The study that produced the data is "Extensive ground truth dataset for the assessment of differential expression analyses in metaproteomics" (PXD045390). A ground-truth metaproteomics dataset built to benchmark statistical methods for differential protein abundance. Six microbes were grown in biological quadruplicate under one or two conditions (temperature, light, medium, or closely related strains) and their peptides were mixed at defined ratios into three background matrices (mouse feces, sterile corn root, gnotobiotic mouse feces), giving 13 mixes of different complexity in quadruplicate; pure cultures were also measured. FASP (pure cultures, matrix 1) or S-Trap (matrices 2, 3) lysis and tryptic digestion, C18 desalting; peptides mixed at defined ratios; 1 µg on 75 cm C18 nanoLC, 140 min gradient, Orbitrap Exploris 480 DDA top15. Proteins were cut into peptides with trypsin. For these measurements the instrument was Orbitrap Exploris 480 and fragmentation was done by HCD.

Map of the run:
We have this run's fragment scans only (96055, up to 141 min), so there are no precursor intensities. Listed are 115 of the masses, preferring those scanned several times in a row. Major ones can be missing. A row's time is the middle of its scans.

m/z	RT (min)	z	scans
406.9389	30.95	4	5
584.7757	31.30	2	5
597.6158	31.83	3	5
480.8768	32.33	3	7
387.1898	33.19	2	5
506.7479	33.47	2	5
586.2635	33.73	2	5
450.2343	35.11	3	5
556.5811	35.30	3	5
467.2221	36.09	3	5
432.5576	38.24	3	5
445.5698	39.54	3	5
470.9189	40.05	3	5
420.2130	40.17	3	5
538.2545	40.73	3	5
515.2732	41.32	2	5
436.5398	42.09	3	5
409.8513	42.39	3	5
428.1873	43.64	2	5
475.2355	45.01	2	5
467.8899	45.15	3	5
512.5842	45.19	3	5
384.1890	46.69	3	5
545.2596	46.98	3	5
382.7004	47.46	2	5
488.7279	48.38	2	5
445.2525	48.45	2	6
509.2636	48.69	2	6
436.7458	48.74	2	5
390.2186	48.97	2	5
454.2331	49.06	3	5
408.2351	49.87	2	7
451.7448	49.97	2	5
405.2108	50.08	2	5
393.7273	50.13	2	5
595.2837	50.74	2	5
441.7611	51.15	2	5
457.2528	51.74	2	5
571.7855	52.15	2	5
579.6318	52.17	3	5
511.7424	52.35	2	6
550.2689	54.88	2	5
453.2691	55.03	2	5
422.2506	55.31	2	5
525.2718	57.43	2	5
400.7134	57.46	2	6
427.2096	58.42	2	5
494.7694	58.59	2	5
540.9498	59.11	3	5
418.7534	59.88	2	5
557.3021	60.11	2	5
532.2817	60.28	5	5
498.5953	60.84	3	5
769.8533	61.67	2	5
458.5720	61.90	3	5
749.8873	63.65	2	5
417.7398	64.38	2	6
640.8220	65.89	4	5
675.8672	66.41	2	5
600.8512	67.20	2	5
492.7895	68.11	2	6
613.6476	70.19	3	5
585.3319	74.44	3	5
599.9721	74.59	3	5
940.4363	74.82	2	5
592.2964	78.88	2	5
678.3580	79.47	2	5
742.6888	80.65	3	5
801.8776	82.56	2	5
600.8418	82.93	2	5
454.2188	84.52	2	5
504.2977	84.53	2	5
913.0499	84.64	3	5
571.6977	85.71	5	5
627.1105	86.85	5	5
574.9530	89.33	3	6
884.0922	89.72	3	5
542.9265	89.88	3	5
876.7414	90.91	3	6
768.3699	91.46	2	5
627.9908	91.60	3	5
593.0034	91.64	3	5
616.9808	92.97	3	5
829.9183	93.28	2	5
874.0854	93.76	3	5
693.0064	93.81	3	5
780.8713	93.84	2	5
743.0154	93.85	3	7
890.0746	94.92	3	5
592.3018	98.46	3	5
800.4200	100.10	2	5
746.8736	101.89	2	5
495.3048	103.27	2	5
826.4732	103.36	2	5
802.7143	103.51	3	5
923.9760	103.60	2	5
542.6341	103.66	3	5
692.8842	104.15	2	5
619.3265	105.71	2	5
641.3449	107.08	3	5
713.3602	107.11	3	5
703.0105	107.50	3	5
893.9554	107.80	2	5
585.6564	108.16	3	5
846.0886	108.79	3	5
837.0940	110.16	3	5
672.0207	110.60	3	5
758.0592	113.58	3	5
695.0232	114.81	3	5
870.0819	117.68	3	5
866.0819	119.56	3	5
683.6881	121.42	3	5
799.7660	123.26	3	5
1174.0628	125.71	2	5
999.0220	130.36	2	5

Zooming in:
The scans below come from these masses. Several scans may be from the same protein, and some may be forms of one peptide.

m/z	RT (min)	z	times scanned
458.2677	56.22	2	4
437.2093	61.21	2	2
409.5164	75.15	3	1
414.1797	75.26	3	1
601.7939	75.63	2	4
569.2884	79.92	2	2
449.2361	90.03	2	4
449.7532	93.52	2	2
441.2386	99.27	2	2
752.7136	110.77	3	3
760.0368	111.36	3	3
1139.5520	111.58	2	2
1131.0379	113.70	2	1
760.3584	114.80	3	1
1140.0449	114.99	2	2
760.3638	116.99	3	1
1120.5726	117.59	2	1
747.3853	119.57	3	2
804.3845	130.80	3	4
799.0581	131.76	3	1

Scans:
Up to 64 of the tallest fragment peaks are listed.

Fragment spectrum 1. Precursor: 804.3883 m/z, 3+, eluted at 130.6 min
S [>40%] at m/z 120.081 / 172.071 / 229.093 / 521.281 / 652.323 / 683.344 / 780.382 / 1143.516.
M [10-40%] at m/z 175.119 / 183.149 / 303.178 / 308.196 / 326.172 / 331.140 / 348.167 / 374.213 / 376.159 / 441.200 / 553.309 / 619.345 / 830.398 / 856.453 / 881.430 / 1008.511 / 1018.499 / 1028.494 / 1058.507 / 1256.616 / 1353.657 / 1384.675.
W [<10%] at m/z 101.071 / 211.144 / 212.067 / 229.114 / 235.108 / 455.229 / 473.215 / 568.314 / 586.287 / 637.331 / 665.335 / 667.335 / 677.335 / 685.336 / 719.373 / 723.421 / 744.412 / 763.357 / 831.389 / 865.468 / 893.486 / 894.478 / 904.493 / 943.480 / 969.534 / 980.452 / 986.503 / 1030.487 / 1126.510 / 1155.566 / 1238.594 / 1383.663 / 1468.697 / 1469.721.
Candidate: NGGFPPLM[Oxidation]IDPIDFTQMFAQR [high]
Source protein: Protein-export protein SecB (secB, Q1MNF1, Rhizobium johnstonii)
Explained peaks: 175.119 is y1, 303.178 is y2, 374.213 is y3, 521.281 is y4, 652.323 is y5, 780.382 is y6, 881.430 is y7, 1028.494 is y8, 1143.516 is y9, 1256.616 is y10, 1353.657 is y11, 677.335 is y11++, 1468.697 is y12, 1018.499 is y17++, 172.071 is b2, 229.093 is b3, 376.159 is b4, 473.215 is b5, 683.344 is b7, 830.398 is b8, 943.480 is b9, 1058.507 is b10, 1155.566 is b11, 1383.663 is b13, 763.357 is y6-NH3, 1126.510 is y9-NH3, 1238.594 is y10-H2O, 986.503 is y17-CH4SO++, 212.067 is b3-NH3, 665.335 is b7-H2O, 348.167 is a4, 183.149 is int(PL-CO), 211.144 is int(PL), 308.196 is int(PPL), 326.172 is int(IDP), 441.200 is int(DPID), 455.229 is int(PPLM[Oxidation]), 568.314 is int(PPLM[Oxidation]I), 586.287 is int(PLM[Oxidation]ID), 101.071 is imm(Q), 120.081 is imm(F), 1384.675 is b13 isotope

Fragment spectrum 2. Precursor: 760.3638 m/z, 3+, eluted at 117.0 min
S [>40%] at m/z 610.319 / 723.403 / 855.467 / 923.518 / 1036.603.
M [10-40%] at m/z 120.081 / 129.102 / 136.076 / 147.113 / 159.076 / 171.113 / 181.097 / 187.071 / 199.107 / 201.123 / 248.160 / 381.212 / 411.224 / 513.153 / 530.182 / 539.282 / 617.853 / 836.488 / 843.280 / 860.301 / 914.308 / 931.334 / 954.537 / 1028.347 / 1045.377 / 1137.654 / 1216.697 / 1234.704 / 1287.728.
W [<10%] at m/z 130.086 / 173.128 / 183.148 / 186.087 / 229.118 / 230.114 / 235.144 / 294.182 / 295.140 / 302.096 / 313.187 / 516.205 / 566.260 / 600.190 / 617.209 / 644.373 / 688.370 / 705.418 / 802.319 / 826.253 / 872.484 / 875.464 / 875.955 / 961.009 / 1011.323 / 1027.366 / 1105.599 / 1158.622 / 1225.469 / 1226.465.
Candidate: ADDNNSN[Deamidated]GAANPTLSILAQYTK [fairly high]
Source protein: Protein-export protein SecB (secB, Q1MNF1, Rhizobium johnstonii)
Explained peaks: 147.113 is y1, 248.160 is y2, 411.224 is y3, 539.282 is y4, 610.319 is y5, 723.403 is y6, 836.488 is y7, 923.518 is y8, 1036.603 is y9, 1137.654 is y10, 1234.704 is y11, 617.853 is y11++, 187.071 is b2, 302.096 is b3, 530.182 is b5, 860.301 is b9, 931.334 is b10, 1045.377 is b11, 129.102 is y1-H2O, 130.086 is y1-NH3, 1216.697 is y11-H2O, 513.153 is b5-NH3, 600.190 is b6-NH3, 843.280 is b9-NH3, 914.308 is b10-NH3, 1027.366 is b11-H2O, 1028.347 is b11-NH3, 1225.469 is b13-H2O, 1226.465 is b13-NH3, 159.076 is a2, 171.113 is int(PT-CO), 173.128 is int(LS-CO), 181.097 is int(PT-H2O), 186.087 is int(AN), 199.107 is int(PT), 201.123 is int(LS), 313.187 is int(LAQ), 136.076 is imm(Y)

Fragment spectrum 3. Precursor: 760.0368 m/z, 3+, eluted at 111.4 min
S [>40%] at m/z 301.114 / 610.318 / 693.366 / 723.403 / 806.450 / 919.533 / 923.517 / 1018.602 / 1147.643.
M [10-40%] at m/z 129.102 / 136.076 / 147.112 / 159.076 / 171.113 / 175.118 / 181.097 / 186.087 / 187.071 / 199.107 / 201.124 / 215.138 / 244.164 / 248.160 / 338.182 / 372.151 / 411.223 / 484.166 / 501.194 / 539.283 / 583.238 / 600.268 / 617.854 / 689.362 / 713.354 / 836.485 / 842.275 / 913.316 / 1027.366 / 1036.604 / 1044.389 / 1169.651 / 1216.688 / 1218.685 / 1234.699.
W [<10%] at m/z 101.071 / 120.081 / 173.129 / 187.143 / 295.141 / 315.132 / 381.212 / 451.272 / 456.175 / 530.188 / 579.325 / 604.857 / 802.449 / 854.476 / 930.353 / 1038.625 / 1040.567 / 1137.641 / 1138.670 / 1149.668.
Compared with scan 2, the neutral mass is about 0.98 Da lighter. Shared peaks include scan 2's y5, y6, y7, y8, y9, y10, y11 and y11++. Moved by the same mass: scan 2's b10 to 930.353, b11 to 1044.389.
Candidate: ADDNNSNGAANPTLSILAQYTK [high]
Source protein: Protein-export protein SecB (secB, Q1MNF1, Rhizobium johnstonii)
Explained peaks: 147.112 is y1, 248.160 is y2, 411.223 is y3, 539.283 is y4, 610.318 is y5, 723.403 is y6, 836.485 is y7, 923.517 is y8, 1036.604 is y9, 1137.641 is y10, 1234.699 is y11, 617.854 is y11++, 187.071 is b2, 530.188 is b5, 930.353 is b10, 1044.389 is b11, 129.102 is y1-H2O, 1216.688 is y11-H2O, 1027.366 is b11-NH3, 159.076 is a2, 171.113 is int(PT-CO), 173.129 is int(LS-CO), 181.097 is int(PT-H2O), 186.087 is int(AN), 187.143 is int(TL-CO), 199.107 is int(PT), 201.124 is int(LS), 215.138 is int(TL), 101.071 is imm(Q), 136.076 is imm(Y)
Probably co-isolated: DANAEVILNQLYR/2 at m/z 759.90, with 175.118 is y1, 301.114 is b3, 338.182 is y2, 372.151 is b4, 501.194 is b5, 579.325 is y4, 693.366 is y5, 806.450 is y6, 919.533 is y7, 1018.602 is y8, 1147.643 is y9, 1218.685 is y10

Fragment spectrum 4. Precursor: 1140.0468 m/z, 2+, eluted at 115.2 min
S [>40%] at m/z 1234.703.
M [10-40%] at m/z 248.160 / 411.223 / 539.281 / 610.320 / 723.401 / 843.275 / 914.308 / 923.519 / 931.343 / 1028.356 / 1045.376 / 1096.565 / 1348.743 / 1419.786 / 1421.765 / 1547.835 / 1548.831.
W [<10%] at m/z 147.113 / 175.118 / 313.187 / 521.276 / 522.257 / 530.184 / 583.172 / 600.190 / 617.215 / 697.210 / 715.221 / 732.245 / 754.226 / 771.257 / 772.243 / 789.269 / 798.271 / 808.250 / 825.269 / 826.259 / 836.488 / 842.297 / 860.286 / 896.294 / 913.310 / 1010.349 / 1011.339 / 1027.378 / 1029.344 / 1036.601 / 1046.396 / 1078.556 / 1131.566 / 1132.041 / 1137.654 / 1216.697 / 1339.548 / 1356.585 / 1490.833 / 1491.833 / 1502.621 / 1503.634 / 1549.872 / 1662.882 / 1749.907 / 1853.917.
Same neutral mass as scan 2, in a different charge state, but 2 min earlier. The peaks in common include scan 2's y4, y5, y6, y7, y8, y9, y10 and y11.
Candidate: ADDNNSN[Deamidated]GAANPTLSILAQYTK [high]
Source protein: Protein-export protein SecB (secB, Q1MNF1, Rhizobium johnstonii)
Explained peaks: 147.113 is y1, 248.160 is y2, 411.223 is y3, 539.281 is y4, 610.320 is y5, 723.401 is y6, 836.488 is y7, 923.519 is y8, 1036.601 is y9, 1137.654 is y10, 1234.703 is y11, 1348.743 is y12, 1419.786 is y13, 1490.833 is y14, 1547.835 is y15, 1662.882 is y16, 1749.907 is y17, 530.184 is b5, 617.215 is b6, 732.245 is b7, 789.269 is b8, 931.343 is b10, 1045.376 is b11, 1356.585 is b14, 521.276 is y4-H2O, 522.257 is y4-NH3, 1216.697 is y11-H2O, 600.190 is b6-NH3, 715.221 is b7-NH3, 771.257 is b8-H2O, 772.243 is b8-NH3, 842.297 is b9-H2O, 843.275 is b9-NH3, 914.308 is b10-NH3, 1027.378 is b11-H2O, 1028.356 is b11-NH3, 1339.548 is b14-NH3, 313.187 is int(LAQ), 1491.833 is y14 isotope, 1548.831 is y15 isotope

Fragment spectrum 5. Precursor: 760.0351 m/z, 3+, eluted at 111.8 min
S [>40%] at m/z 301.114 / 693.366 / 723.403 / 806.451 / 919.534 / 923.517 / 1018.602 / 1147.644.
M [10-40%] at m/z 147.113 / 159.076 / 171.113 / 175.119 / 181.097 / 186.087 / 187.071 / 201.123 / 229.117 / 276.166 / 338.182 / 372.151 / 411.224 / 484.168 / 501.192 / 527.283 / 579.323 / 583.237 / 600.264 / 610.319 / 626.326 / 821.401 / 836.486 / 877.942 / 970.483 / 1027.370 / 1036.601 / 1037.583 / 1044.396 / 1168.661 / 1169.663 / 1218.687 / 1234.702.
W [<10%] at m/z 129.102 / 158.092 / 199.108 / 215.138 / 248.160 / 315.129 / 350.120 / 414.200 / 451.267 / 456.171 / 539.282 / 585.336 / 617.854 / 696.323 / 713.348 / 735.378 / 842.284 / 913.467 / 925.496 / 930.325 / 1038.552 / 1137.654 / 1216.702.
The same precursor as scan 3 and at about the same time. The peaks in common include scan 3's y5, y6, y7, y8, y9, y10, y11 and y11++.
Candidate: ADDNNSNGAANPTLSILAQYTK [high]
Source protein: Protein-export protein SecB (secB, Q1MNF1, Rhizobium johnstonii)
Explained peaks: 147.113 is y1, 248.160 is y2, 411.224 is y3, 539.282 is y4, 610.319 is y5, 723.403 is y6, 836.486 is y7, 923.517 is y8, 1036.601 is y9, 1137.654 is y10, 1234.702 is y11, 617.854 is y11++, 187.071 is b2, 1044.396 is b11, 129.102 is y1-H2O, 1216.702 is y11-H2O, 842.284 is b9-NH3, 1027.370 is b11-NH3, 159.076 is a2
Probably co-isolated: DANAEVILNQLYR/2 at m/z 759.90, with 175.119 is y1, 301.114 is b3, 338.182 is y2, 372.151 is b4, 451.267 is y3, 501.192 is b5, 579.323 is y4, 600.264 is b6, 693.366 is y5, 713.348 is b7, 806.451 is y6, 919.534 is y7, 1018.602 is y8, 1147.644 is y9, 1218.687 is y10

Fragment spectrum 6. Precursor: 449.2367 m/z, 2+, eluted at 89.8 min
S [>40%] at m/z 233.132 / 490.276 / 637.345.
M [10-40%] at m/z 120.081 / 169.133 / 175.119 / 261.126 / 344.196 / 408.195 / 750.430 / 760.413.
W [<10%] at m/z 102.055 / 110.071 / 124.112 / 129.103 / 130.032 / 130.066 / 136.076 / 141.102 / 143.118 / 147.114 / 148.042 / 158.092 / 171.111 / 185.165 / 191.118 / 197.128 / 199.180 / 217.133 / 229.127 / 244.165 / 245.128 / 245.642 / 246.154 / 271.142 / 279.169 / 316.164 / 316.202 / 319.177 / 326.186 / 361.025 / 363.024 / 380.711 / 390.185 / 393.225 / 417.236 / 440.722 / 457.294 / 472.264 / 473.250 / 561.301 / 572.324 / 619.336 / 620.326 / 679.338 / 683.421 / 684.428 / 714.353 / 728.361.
Candidate: M[Oxidation]LFPFAR [high]
Source protein: Protein-export protein SecB (secB, Q1MNF1, Rhizobium johnstonii)
Explained peaks: 175.119 is y1, 246.154 is y2, 393.225 is y3, 490.276 is y4, 245.642 is y4++, 637.345 is y5, 319.177 is y5++, 750.430 is y6, 261.126 is b2, 408.195 is b3, 158.092 is y1-NH3, 229.127 is y2-NH3, 472.264 is y4-H2O, 473.250 is y4-NH3, 197.128 is b2-CH4SO, 344.196 is b3-CH4SO, 390.185 is b3-H2O, 233.132 is a2, 417.236 is parent-CH4SO++, 440.722 is parent-NH3++, 217.133 is int(FP-CO), 245.128 is int(FP), 316.164 is int(PFA), 120.081 is imm(F)

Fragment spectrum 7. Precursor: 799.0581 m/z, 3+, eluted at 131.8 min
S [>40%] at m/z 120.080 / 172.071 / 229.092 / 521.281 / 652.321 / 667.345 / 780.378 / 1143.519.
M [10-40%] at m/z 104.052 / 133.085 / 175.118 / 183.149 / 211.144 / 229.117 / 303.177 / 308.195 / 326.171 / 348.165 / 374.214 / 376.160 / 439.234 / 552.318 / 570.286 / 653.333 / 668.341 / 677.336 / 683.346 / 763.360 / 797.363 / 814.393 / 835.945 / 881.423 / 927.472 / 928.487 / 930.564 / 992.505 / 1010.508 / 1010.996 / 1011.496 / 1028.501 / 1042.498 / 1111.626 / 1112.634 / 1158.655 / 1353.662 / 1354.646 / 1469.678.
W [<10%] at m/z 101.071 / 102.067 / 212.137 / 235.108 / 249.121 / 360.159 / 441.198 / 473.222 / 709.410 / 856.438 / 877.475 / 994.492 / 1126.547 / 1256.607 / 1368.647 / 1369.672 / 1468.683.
Against scan 1, the neutral mass is about 15.99 Da lighter. Recurring here: scan 1's y6, y7, y8, y9, y10, y11, y11++ and y12. Moved by the same mass, divided by the ion's charge: that scan's b8 to 814.393, b9 to 927.472, b10 to 1042.498, y17++ to 1010.508.
Candidate: NGGFPPLMIDPIDFTQMFAQR [high]
Source protein: Protein-export protein SecB (secB, Q1MNF1, Rhizobium johnstonii)
Explained peaks: 175.118 is y1, 303.177 is y2, 374.214 is y3, 521.281 is y4, 652.321 is y5, 780.378 is y6, 881.423 is y7, 1028.501 is y8, 1143.519 is y9, 1256.607 is y10, 1353.662 is y11, 677.336 is y11++, 1468.683 is y12, 1010.508 is y17++, 172.071 is b2, 229.092 is b3, 376.160 is b4, 683.346 is b7, 814.393 is b8, 927.472 is b9, 1042.498 is b10, 763.360 is y6-NH3, 797.363 is b8-NH3, 348.165 is a4, 183.149 is int(PL-CO), 211.144 is int(PL), 229.117 is int(ID), 249.121 is int(FT), 308.195 is int(PPL), 326.171 is int(IDP), 360.159 is int(MID), 439.234 is int(PPLM), 441.198 is int(DPID), 552.318 is int(PPLMI), 667.345 is int(PPLMID), 101.071 is imm(Q), 104.052 is imm(M), 120.080 is imm(F), 1469.678 is y12 isotope

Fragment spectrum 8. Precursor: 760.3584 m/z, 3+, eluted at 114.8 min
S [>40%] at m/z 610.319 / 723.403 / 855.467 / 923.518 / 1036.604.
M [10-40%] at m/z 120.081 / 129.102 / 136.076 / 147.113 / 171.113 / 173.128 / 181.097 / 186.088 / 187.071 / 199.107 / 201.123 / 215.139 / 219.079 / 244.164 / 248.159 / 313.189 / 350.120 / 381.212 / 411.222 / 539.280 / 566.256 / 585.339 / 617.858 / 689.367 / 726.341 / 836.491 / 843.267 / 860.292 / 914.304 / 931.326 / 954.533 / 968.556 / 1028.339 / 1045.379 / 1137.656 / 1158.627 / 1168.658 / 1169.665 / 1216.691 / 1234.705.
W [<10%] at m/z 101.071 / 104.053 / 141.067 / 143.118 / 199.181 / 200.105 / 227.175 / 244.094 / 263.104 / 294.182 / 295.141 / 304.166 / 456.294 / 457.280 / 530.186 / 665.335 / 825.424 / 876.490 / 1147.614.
Same precursor as scan 2, but 2 min earlier. The peaks in common include scan 2's y5, y6, y7, y8, y9, y10, y11 and y11++.
Candidate: ADDNNSN[Deamidated]GAANPTLSILAQYTK [medium]
Source protein: Protein-export protein SecB (secB, Q1MNF1, Rhizobium johnstonii), if the peptide is right
Explained peaks: 147.113 is y1, 248.159 is y2, 411.222 is y3, 539.280 is y4, 610.319 is y5, 723.403 is y6, 836.491 is y7, 923.518 is y8, 1036.604 is y9, 1137.656 is y10, 1234.705 is y11, 617.858 is y11++, 187.071 is b2, 530.186 is b5, 860.292 is b9, 931.326 is b10, 1045.379 is b11, 129.102 is y1-H2O, 1216.691 is y11-H2O, 843.267 is b9-NH3, 914.304 is b10-NH3, 1028.339 is b11-NH3, 171.113 is int(PT-CO), 173.128 is int(LS-CO), 181.097 is int(PT-H2O), 186.088 is int(AN), 199.107 is int(PT), 199.181 is int(IL-CO), 200.105 is int(AQ), 201.123 is int(LS), 215.139 is int(TL), 227.175 is int(IL), 244.094 is int(N[Deamidated]GA), 313.189 is int(LAQ), 101.071 is imm(Q), 136.076 is imm(Y)

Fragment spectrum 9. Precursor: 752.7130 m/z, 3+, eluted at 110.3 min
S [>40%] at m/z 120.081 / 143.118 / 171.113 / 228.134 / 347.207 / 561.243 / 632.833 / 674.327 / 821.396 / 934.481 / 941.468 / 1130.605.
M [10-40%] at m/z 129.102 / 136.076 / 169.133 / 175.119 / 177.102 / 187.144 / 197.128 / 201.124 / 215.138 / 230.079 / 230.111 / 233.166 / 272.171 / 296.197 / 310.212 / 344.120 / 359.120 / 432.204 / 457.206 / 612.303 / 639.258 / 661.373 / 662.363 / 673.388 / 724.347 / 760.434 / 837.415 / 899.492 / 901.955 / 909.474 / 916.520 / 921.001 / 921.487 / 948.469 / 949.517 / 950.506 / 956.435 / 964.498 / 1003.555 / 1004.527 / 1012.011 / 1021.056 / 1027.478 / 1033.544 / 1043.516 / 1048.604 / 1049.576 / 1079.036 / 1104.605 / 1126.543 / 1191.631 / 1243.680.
Candidate: VAGFPQEHM[Oxidation]LPVLFIEC[Carbamidomethyl]PR [high]
Source protein: Protein-export protein SecB (secB, Q1MNF1, Rhizobium johnstonii)
Explained peaks: 175.119 is y1, 272.171 is y2, 432.204 is y3, 561.243 is y4, 674.327 is y5, 821.396 is y6, 934.481 is y7, 1033.544 is y8, 1130.605 is y9, 1243.680 is y10, 941.468 is y15++, 1043.516 is y17++, 1079.036 is y18++, 171.113 is b2, 228.134 is b3, 1126.543 is b10, 612.303 is b11++, 909.474 is y15-CH4SO++, 143.118 is a2, 169.133 is int(PV-CO), 197.128 is int(PV), 310.212 is int(LPV), 639.258 is int(PQEHM[Oxidation]), 120.081 is imm(F)
Probably co-isolated: VTLSTSGVVPEIFR/2 at m/z 752.92, with 201.124 is b2, 760.434 is y6, 916.520 is y8, 1003.555 is y9, 1104.605 is y10, 1191.631 is y11

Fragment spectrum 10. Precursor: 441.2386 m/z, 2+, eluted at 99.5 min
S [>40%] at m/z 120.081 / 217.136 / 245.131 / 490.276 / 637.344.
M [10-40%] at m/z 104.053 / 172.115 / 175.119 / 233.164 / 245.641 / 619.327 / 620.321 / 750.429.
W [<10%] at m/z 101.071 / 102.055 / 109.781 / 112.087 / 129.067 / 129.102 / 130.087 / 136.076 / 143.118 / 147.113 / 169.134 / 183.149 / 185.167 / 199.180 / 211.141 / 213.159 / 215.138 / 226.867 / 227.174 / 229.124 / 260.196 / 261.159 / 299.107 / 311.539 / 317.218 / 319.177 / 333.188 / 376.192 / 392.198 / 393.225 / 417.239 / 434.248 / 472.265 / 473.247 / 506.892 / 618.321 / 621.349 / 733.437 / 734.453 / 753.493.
Against scan 6, the neutral mass is about 16.00 Da lighter. Shared peaks include scan 6's y1, y3, y4, y4++, y5, y5++ and y6. Moved by the same mass: that scan's b2 to 245.131, b3 to 392.198.
Candidate: MLFPFAR [high]
Source protein: Protein-export protein SecB (secB, Q1MNF1, Rhizobium johnstonii)
Explained peaks: 175.119 is y1, 393.225 is y3, 490.276 is y4, 245.641 is y4++, 637.344 is y5, 319.177 is y5++, 750.429 is y6, 245.131 is b2, 392.198 is b3, 376.192 is y3-NH3, 472.265 is y4-H2O, 473.247 is y4-NH3, 620.321 is y5-NH3, 217.136 is a2, 233.164 is int(LF-CO), 261.159 is int(LF), 104.053 is imm(M), 112.087 is imm(R-NH3), 120.081 is imm(F)

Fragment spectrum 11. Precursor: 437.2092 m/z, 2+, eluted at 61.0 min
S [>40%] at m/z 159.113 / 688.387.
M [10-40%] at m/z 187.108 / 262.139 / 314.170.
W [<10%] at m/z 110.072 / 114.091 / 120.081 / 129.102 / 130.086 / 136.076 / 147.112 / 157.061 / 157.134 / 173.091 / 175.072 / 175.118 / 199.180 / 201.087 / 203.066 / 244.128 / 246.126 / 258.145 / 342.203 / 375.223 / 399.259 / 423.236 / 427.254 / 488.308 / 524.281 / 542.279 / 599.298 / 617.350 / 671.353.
Candidate: SDFTFTR [fairly high]
Source protein: CENP-V/GFA domain-containing protein (RL1541, Q1MJ24, Rhizobium johnstonii)
Explained peaks: 175.118 is y1, 423.236 is y3, 524.281 is y4, 671.353 is y5, 203.066 is b2, 175.072 is a2, 120.081 is imm(F)

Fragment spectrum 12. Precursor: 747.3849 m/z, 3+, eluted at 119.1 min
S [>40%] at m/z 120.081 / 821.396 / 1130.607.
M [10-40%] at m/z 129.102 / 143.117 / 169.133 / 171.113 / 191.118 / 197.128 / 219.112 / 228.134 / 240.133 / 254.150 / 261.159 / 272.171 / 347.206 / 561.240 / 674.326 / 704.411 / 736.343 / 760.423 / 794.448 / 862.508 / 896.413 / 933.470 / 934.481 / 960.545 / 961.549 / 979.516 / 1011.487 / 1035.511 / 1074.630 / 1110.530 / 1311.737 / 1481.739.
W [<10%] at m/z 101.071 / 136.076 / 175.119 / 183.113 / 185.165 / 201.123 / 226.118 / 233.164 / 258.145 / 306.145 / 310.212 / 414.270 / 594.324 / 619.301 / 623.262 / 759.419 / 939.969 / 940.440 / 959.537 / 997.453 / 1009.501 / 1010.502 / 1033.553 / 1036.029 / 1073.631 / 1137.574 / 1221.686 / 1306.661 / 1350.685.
Relative to scan 9, this peptide measures about 15.98 Da lighter. The peaks in common include that scan's y1, y2, y4, y5, y6, y7, y8 and y9. Shifted by that mass, divided by the ion's charge: scan 9's y15++ to 933.470, y17++ to 1035.511.
Candidate: VAGFPQEHMLPVLFIEC[Carbamidomethyl]PR [high]
Source protein: Protein-export protein SecB (secB, Q1MNF1, Rhizobium johnstonii)
Explained peaks: 175.119 is y1, 272.171 is y2, 561.240 is y4, 674.326 is y5, 821.396 is y6, 934.481 is y7, 1033.553 is y8, 1130.607 is y9, 933.470 is y15++, 1035.511 is y17++, 171.113 is b2, 228.134 is b3, 997.453 is b9, 1110.530 is b10, 1306.661 is b12, 143.117 is a2, 169.133 is int(PV-CO), 197.128 is int(PV), 226.118 is int(PQ), 233.164 is int(LF-CO), 261.159 is int(LF), 310.212 is int(LPV), 623.262 is int(PQEHM), 736.343 is int(PQEHML), 101.071 is imm(Q), 120.081 is imm(F)
Probably co-isolated: FASGPDAIMEEINASIGFDKK/3 at m/z 747.37, with 219.112 is b2, 306.145 is b3, 594.324 is y5, 979.516 is y9, 1350.685 is y12

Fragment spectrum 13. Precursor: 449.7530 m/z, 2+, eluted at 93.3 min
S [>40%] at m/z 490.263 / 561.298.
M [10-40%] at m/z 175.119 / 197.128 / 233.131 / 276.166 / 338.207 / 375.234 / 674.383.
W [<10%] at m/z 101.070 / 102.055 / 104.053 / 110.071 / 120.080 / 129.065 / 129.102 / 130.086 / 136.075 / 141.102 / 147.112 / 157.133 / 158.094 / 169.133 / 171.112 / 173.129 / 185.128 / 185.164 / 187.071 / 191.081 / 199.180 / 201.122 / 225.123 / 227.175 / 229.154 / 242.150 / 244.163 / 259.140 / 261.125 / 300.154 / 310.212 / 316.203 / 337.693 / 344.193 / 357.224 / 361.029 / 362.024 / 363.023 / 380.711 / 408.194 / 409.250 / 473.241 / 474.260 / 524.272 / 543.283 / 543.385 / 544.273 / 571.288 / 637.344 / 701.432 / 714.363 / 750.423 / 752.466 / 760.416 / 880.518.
Candidate: [Gln->pyro-Glu]-QIIADVTR [high]
Source protein: Protein-export protein SecB (secB, Q1MNF1, Rhizobium johnstonii)
Explained peaks: 175.119 is y1, 276.166 is y2, 375.234 is y3, 490.263 is y4, 561.298 is y5, 674.383 is y6, 337.693 is y6++, 225.123 is b2, 338.207 is b3, 524.272 is b5, 158.094 is y1-NH3, 259.140 is y2-NH3, 357.224 is y3-H2O, 543.283 is y5-H2O, 544.273 is y5-NH3, 197.128 is a2, 310.212 is a3, 157.133 is int(IA-CO), 173.129 is int(VT-CO), 185.128 is int(IA), 187.071 is int(AD), 199.180 is int(II-CO), 201.122 is int(VT), 227.175 is int(II), 300.154 is int(IAD), 101.070 is imm(Q)

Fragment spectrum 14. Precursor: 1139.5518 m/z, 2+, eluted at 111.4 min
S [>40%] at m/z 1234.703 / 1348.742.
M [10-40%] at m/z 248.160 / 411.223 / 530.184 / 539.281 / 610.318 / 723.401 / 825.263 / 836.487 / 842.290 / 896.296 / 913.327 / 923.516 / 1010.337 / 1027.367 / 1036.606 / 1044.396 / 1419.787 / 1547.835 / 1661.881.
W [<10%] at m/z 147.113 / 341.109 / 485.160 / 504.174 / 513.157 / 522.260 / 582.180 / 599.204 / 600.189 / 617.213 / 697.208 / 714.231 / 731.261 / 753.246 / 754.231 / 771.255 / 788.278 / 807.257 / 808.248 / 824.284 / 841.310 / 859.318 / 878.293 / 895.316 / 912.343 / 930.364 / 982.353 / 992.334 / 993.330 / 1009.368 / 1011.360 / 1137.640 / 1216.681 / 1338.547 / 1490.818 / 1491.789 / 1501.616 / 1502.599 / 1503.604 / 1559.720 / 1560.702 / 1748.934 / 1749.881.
The same neutral mass as scan 3, in a different charge state and at about the same time. The peaks in common include scan 3's y4, y5, y6, y7, y8, y9, y10 and y11.
Candidate: ADDNNSNGAANPTLSILAQYTK [high]
Source protein: Protein-export protein SecB (secB, Q1MNF1, Rhizobium johnstonii)
Explained peaks: 147.113 is y1, 248.160 is y2, 411.223 is y3, 539.281 is y4, 610.318 is y5, 723.401 is y6, 836.487 is y7, 923.516 is y8, 1036.606 is y9, 1137.640 is y10, 1234.703 is y11, 1348.742 is y12, 1419.787 is y13, 1490.818 is y14, 1547.835 is y15, 1661.881 is y16, 530.184 is b5, 617.213 is b6, 731.261 is b7, 788.278 is b8, 859.318 is b9, 1044.396 is b11, 522.260 is y4-NH3, 1216.681 is y11-H2O, 513.157 is b5-NH3, 599.204 is b6-H2O, 600.189 is b6-NH3, 714.231 is b7-NH3, 771.255 is b8-NH3, 841.310 is b9-H2O, 842.290 is b9-NH3, 912.343 is b10-H2O, 913.327 is b10-NH3, 1027.367 is b11-NH3, 1338.547 is b14-NH3

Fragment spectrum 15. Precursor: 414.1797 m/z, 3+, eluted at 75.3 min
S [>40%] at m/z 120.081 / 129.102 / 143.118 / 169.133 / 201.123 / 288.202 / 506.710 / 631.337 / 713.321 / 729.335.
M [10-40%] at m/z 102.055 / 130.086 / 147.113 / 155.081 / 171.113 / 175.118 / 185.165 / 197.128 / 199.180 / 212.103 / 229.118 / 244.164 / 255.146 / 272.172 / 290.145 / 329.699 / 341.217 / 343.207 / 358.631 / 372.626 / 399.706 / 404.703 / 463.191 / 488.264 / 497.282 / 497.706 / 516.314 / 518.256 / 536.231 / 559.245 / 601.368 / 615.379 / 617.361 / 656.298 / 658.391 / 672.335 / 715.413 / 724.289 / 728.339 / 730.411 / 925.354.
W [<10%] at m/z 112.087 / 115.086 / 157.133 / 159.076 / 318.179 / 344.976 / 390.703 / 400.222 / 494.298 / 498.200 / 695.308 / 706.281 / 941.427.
Candidate: DLSFENPGAPR and a calcium ion in place of two protons (+37.947 Da), position not fixed by the fragments [fairly high]
Source protein: Protein-export protein SecB (secB, Q1MNF1, Rhizobium johnstonii)
Explained peaks: 175.118 is y1, 272.172 is y2, 343.207 is y3, 497.282 is y5, 463.191 is y8++, 506.710 is y9++, 229.118 is b2, 255.146 is y2-NH3, 497.706 is y9-H2O++, 498.200 is y9-NH3++, 201.123 is a2, 112.087 is imm(R-NH3), 120.081 is imm(F)

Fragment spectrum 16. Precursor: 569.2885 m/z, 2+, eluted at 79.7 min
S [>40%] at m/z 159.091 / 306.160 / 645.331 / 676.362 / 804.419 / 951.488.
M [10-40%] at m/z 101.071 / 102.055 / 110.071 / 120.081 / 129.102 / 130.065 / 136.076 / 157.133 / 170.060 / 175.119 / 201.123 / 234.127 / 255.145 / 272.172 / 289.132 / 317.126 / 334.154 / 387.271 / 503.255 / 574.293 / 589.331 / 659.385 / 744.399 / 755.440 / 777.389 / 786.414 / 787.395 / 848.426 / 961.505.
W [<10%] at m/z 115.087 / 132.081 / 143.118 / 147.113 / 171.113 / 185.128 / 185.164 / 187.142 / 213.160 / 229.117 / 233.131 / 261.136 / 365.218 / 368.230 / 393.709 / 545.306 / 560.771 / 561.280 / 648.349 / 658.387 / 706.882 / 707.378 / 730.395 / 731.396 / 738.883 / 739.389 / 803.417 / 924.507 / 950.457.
Candidate: WFQSSDLVR [high]
Source protein: CENP-V/GFA domain-containing protein (RL1541, Q1MJ24, Rhizobium johnstonii)
Explained peaks: 175.119 is y1, 387.271 is y3, 589.331 is y5, 676.362 is y6, 804.419 is y7, 951.488 is y8, 334.154 is b2, 786.414 is y7-H2O, 787.395 is y7-NH3, 393.709 is y7-H2O++, 306.160 is a2, 560.771 is parent-NH3++, 185.164 is int(LV-CO), 201.123 is int(DL-CO), 213.160 is int(LV), 229.117 is int(DL), 101.071 is imm(Q), 120.081 is imm(F), 159.091 is imm(W)
Probably co-isolated: ASEHPLAAAIVAAAQER/3 at m/z 568.97, with 503.255 is y4, 574.293 is y5, 645.331 is y6, 744.399 is y7, 777.389 is b8, 848.426 is b9, 961.505 is b10

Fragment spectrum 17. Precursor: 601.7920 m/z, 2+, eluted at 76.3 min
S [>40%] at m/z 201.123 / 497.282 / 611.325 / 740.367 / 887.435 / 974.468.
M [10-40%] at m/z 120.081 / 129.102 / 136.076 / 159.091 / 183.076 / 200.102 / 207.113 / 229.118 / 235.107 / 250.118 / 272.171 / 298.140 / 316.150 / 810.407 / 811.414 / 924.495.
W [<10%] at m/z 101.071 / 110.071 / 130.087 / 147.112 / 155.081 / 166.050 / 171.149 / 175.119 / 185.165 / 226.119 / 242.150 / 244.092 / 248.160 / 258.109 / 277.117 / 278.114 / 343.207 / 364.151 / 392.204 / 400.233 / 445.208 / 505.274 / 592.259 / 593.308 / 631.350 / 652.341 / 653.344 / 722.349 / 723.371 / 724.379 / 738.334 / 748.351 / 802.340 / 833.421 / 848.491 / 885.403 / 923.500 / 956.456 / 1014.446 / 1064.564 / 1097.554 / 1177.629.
Relative to scan 15, the neutral mass is about 37.95 Da lighter. Shared peaks include that scan's b2, y1, y2, y3 and y5.
Candidate: DLSFENPGAPR [high]
Source protein: Protein-export protein SecB (secB, Q1MNF1, Rhizobium johnstonii)
Explained peaks: 175.119 is y1, 272.171 is y2, 343.207 is y3, 400.233 is y4, 497.282 is y5, 611.325 is y6, 740.367 is y7, 887.435 is y8, 974.468 is y9, 229.118 is b2, 316.150 is b3, 592.259 is b5, 956.456 is y9-H2O, 298.140 is b3-H2O, 445.208 is b4-H2O, 201.123 is a2, 155.081 is int(PG), 207.113 is int(SF-CO), 226.119 is int(PGA), 235.107 is int(SF), 244.092 is int(EN), 277.117 is int(FE), 364.151 is int(SFE), 120.081 is imm(F)

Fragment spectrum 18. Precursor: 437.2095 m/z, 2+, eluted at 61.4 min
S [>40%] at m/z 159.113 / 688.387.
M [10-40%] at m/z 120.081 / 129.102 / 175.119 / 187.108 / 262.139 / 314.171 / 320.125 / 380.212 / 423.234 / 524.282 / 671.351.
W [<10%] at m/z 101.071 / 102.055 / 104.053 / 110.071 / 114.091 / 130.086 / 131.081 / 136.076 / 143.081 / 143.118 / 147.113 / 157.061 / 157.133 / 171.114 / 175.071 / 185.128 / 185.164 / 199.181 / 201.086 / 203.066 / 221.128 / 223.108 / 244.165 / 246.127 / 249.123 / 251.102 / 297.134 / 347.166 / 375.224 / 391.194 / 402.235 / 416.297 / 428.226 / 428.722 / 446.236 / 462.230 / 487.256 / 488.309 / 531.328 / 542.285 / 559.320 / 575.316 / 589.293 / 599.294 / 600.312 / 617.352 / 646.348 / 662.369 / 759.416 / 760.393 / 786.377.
The same precursor as scan 11 and at about the same time. Shared peaks include scan 11's b2, y1, y3, y4 and y5.
Candidate: SDFTFTR [high]
Source protein: CENP-V/GFA domain-containing protein (RL1541, Q1MJ24, Rhizobium johnstonii)
Explained peaks: 175.119 is y1, 423.234 is y3, 524.282 is y4, 671.351 is y5, 786.377 is y6, 203.066 is b2, 175.071 is a2, 120.081 is imm(F)

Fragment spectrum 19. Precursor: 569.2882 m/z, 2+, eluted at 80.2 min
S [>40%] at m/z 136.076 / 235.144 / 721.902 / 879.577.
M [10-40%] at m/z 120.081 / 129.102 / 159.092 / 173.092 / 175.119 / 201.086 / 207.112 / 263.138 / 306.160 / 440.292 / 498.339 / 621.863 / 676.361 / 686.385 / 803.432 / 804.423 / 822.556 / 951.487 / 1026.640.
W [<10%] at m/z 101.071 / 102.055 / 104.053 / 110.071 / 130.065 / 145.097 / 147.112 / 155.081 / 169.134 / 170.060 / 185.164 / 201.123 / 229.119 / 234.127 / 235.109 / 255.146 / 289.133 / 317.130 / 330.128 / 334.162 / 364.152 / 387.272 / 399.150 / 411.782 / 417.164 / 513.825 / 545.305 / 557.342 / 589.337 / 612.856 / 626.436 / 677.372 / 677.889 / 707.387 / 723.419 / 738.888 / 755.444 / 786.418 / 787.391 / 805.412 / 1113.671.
The same precursor as scan 16 and at about the same time. The peaks in common include that scan's y1, y3, y5, y6, y7 and y8.
Candidate: WFQSSDLVR [high]
Source protein: CENP-V/GFA domain-containing protein (RL1541, Q1MJ24, Rhizobium johnstonii)
Explained peaks: 175.119 is y1, 387.272 is y3, 589.337 is y5, 676.361 is y6, 804.423 is y7, 951.487 is y8, 786.418 is y7-H2O, 787.391 is y7-NH3, 306.160 is a2, 101.071 is imm(Q), 120.081 is imm(F), 159.092 is imm(W)
Probably co-isolated: VYAEESFGPVKPIIR/3 at m/z 568.98, with 263.138 is b2, 498.339 is y4, 626.436 is y5, 822.556 is y7, 879.577 is y8, 1026.640 is y9, 1113.671 is y10

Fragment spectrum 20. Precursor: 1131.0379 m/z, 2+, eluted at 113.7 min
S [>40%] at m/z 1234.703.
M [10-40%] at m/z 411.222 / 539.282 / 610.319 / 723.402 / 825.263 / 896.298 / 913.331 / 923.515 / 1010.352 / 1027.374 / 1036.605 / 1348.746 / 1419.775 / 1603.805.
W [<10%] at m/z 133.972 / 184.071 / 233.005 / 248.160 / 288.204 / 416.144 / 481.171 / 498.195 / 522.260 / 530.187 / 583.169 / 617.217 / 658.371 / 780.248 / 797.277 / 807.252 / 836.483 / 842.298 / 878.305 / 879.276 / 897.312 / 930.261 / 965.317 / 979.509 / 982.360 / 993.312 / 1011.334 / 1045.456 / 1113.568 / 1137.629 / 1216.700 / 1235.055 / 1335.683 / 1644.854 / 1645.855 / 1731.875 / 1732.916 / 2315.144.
Compared with scan 5, this peptide measures about 17.02 Da lighter. The peaks in common include scan 5's y4, y5, y6, y7, y8, y9, y10 and y11. Moved by the same mass: scan 5's b11 to 1027.374.
Candidate: ADDNNSN[Ammonia-loss]GAANPTLSILAQYTK [medium]
Source protein: Protein-export protein SecB (secB, Q1MNF1, Rhizobium johnstonii), if the peptide is right
Explained peaks: 248.160 is y2, 411.222 is y3, 539.282 is y4, 610.319 is y5, 723.402 is y6, 836.483 is y7, 923.515 is y8, 1036.605 is y9, 1137.629 is y10, 1234.703 is y11, 1348.746 is y12, 1419.775 is y13, 1644.854 is y16, 1731.875 is y17, 416.144 is b4, 530.187 is b5, 617.217 is b6, 842.298 is b9, 913.331 is b10, 1027.374 is b11, 522.260 is y4-NH3, 1216.700 is y11-H2O, 825.263 is b9-NH3, 896.298 is b10-NH3, 1010.352 is b11-NH3, 1645.855 is y16 isotope

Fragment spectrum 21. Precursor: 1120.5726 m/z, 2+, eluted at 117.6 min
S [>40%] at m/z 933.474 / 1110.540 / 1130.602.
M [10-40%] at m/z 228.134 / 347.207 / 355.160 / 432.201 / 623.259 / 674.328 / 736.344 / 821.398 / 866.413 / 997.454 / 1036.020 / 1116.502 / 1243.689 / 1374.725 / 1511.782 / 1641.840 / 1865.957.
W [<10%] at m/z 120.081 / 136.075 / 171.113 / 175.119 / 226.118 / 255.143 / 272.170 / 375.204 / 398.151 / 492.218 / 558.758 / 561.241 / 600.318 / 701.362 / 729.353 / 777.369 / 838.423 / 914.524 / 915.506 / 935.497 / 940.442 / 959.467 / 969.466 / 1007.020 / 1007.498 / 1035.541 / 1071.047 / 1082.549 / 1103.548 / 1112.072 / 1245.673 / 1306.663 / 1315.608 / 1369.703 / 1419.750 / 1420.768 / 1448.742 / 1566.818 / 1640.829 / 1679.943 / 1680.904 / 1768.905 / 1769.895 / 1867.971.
The same neutral mass as scan 12, at another charge, but 2 min earlier. Shared peaks include scan 12's b12, y1, y2, y4, y5, y6, y9 and y15++.
Candidate: VAGFPQEHMLPVLFIEC[Carbamidomethyl]PR [high]
Source protein: Protein-export protein SecB (secB, Q1MNF1, Rhizobium johnstonii)
Explained peaks: 175.119 is y1, 272.170 is y2, 432.201 is y3, 561.241 is y4, 674.328 is y5, 821.398 is y6, 1130.602 is y9, 1243.689 is y10, 1374.725 is y11, 1511.782 is y12, 1640.829 is y13, 1768.905 is y14, 1865.957 is y15, 933.474 is y15++, 1007.020 is y16++, 1071.047 is y18++, 171.113 is b2, 228.134 is b3, 375.204 is b4, 600.318 is b6, 729.353 is b7, 866.413 is b8, 997.454 is b9, 1110.540 is b10, 1306.663 is b12, 1419.750 is b13, 1566.818 is b14, 255.143 is y2-NH3, 701.362 is b13-H2O++, 347.207 is a4, 838.423 is a8, 969.466 is a9, 1082.549 is a10, 1112.072 is parent-NH3++, 226.118 is int(PQ), 355.160 is int(PQE), 398.151 is int(EHM), 492.218 is int(PQEH), 623.259 is int(PQEHM), 736.344 is int(PQEHML), 120.081 is imm(F), 1641.840 is y13 isotope, 1769.895 is y14 isotope

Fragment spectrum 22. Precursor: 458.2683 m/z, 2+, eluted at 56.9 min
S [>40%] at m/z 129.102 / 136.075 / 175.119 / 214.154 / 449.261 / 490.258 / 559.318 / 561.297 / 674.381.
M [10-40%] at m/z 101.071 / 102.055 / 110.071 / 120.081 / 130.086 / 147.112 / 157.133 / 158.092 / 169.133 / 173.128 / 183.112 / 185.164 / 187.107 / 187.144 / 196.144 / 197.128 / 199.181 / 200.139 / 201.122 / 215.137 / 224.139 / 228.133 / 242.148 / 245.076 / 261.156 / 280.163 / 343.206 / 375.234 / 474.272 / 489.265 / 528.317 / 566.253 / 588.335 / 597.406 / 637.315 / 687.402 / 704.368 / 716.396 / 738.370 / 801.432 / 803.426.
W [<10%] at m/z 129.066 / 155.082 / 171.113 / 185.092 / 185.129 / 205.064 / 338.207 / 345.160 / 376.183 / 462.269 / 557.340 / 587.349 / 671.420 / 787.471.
Relative to scan 13, the neutral mass is about 17.03 Da heavier. The peaks in common include that scan's y1, y3, y4, y5 and y6. Shifted by that mass: that scan's b2 to 242.148.
Candidate: QIIADVTR [high]
Source protein: Protein-export protein SecB (secB, Q1MNF1, Rhizobium johnstonii)
Explained peaks: 175.119 is y1, 375.234 is y3, 490.258 is y4, 561.297 is y5, 674.381 is y6, 787.471 is y7, 242.148 is b2, 158.092 is y1-NH3, 224.139 is b2-H2O, 338.207 is b3-NH3, 101.071 is a1, 214.154 is a2, 449.261 is parent-H2O++

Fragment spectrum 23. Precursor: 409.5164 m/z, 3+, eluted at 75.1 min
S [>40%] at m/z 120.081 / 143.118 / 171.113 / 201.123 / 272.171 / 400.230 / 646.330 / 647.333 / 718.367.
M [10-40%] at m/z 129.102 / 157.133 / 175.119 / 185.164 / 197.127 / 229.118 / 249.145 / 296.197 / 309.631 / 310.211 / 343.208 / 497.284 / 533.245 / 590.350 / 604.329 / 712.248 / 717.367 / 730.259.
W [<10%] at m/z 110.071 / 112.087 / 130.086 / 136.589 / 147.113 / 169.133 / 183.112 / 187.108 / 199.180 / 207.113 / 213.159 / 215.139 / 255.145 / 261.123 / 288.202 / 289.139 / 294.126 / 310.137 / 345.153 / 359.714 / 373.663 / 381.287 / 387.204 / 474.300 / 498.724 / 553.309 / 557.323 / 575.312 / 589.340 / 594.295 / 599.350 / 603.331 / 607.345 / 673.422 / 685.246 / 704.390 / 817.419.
Compared with scan 17, the neutral mass is about 23.96 Da heavier. The peaks in common include that scan's b2, y1, y2, y3, y4 and y5.
Candidate: DLSFENPGAPR with an aluminium ion in place of three protons (+23.958 Da) (unlocalised) [fairly high]
Source protein: Protein-export protein SecB (secB, Q1MNF1, Rhizobium johnstonii)
Explained peaks: 175.119 is y1, 272.171 is y2, 136.589 is y2++, 343.208 is y3, 400.230 is y4, 497.284 is y5, 249.145 is y5++, 229.118 is b2, 730.259 is b6, 255.145 is y2-NH3, 594.295 is y6-NH3, 373.663 is y7-H2O++, 712.248 is b6-H2O, 201.123 is a2, 112.087 is imm(R-NH3), 120.081 is imm(F)

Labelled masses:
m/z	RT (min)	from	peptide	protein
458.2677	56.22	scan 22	QIIADVTR	secB
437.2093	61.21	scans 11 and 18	SDFTFTR	CENP-V/GFA domain-containing protein (Q1MJ24)
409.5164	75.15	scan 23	DLSFENPGAPR and an aluminium ion in place of three protons (+23.958 Da), position not fixed by the fragments	secB
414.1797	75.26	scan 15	DLSFENPGAPR with a calcium ion in place of two protons (+37.947 Da); the site is not settled	secB
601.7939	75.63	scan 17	DLSFENPGAPR	secB
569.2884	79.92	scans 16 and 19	WFQSSDLVR	CENP-V/GFA domain-containing protein (Q1MJ24)
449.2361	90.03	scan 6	M[Oxidation]LFPFAR	secB
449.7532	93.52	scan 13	[Gln->pyro-Glu]-QIIADVTR	secB
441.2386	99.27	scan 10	MLFPFAR	secB
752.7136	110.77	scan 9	VAGFPQEHM[Oxidation]LPVLFIEC[Carbamidomethyl]PR	secB
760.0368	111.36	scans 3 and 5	ADDNNSNGAANPTLSILAQYTK	secB
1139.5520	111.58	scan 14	ADDNNSNGAANPTLSILAQYTK	secB
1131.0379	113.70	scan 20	ADDNNSN[Ammonia-loss]GAANPTLSILAQYTK (uncertain)	secB, if the peptide is right
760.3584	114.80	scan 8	ADDNNSN[Deamidated]GAANPTLSILAQYTK (uncertain)	secB, if the peptide is right
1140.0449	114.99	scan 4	ADDNNSN[Deamidated]GAANPTLSILAQYTK	secB
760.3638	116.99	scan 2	ADDNNSN[Deamidated]GAANPTLSILAQYTK	secB
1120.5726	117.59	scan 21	VAGFPQEHMLPVLFIEC[Carbamidomethyl]PR	secB
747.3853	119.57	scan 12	VAGFPQEHMLPVLFIEC[Carbamidomethyl]PR	secB
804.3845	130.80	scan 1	NGGFPPLM[Oxidation]IDPIDFTQMFAQR	secB
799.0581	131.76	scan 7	NGGFPPLMIDPIDFTQMFAQR	secB

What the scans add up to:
- Scans 1, 2, 3, 4, 5, 6, 7, 9, 10, 12, 13, 14, 15, 17, 21, 22 and 23: 6 peptides of Protein-export protein SecB (secB, Q1MNF1, Rhizobium johnstonii). These scans cover residues 2-34 and 91-145 of its 160 residues. Scans 8 and 20 may belong here too.
- Scans 11, 16, 18 and 19: 2 peptides of CENP-V/GFA domain-containing protein (RL1541, Q1MJ24, Rhizobium johnstonii). These scans cover residues 52-58 and 63-71 of its 162 residues.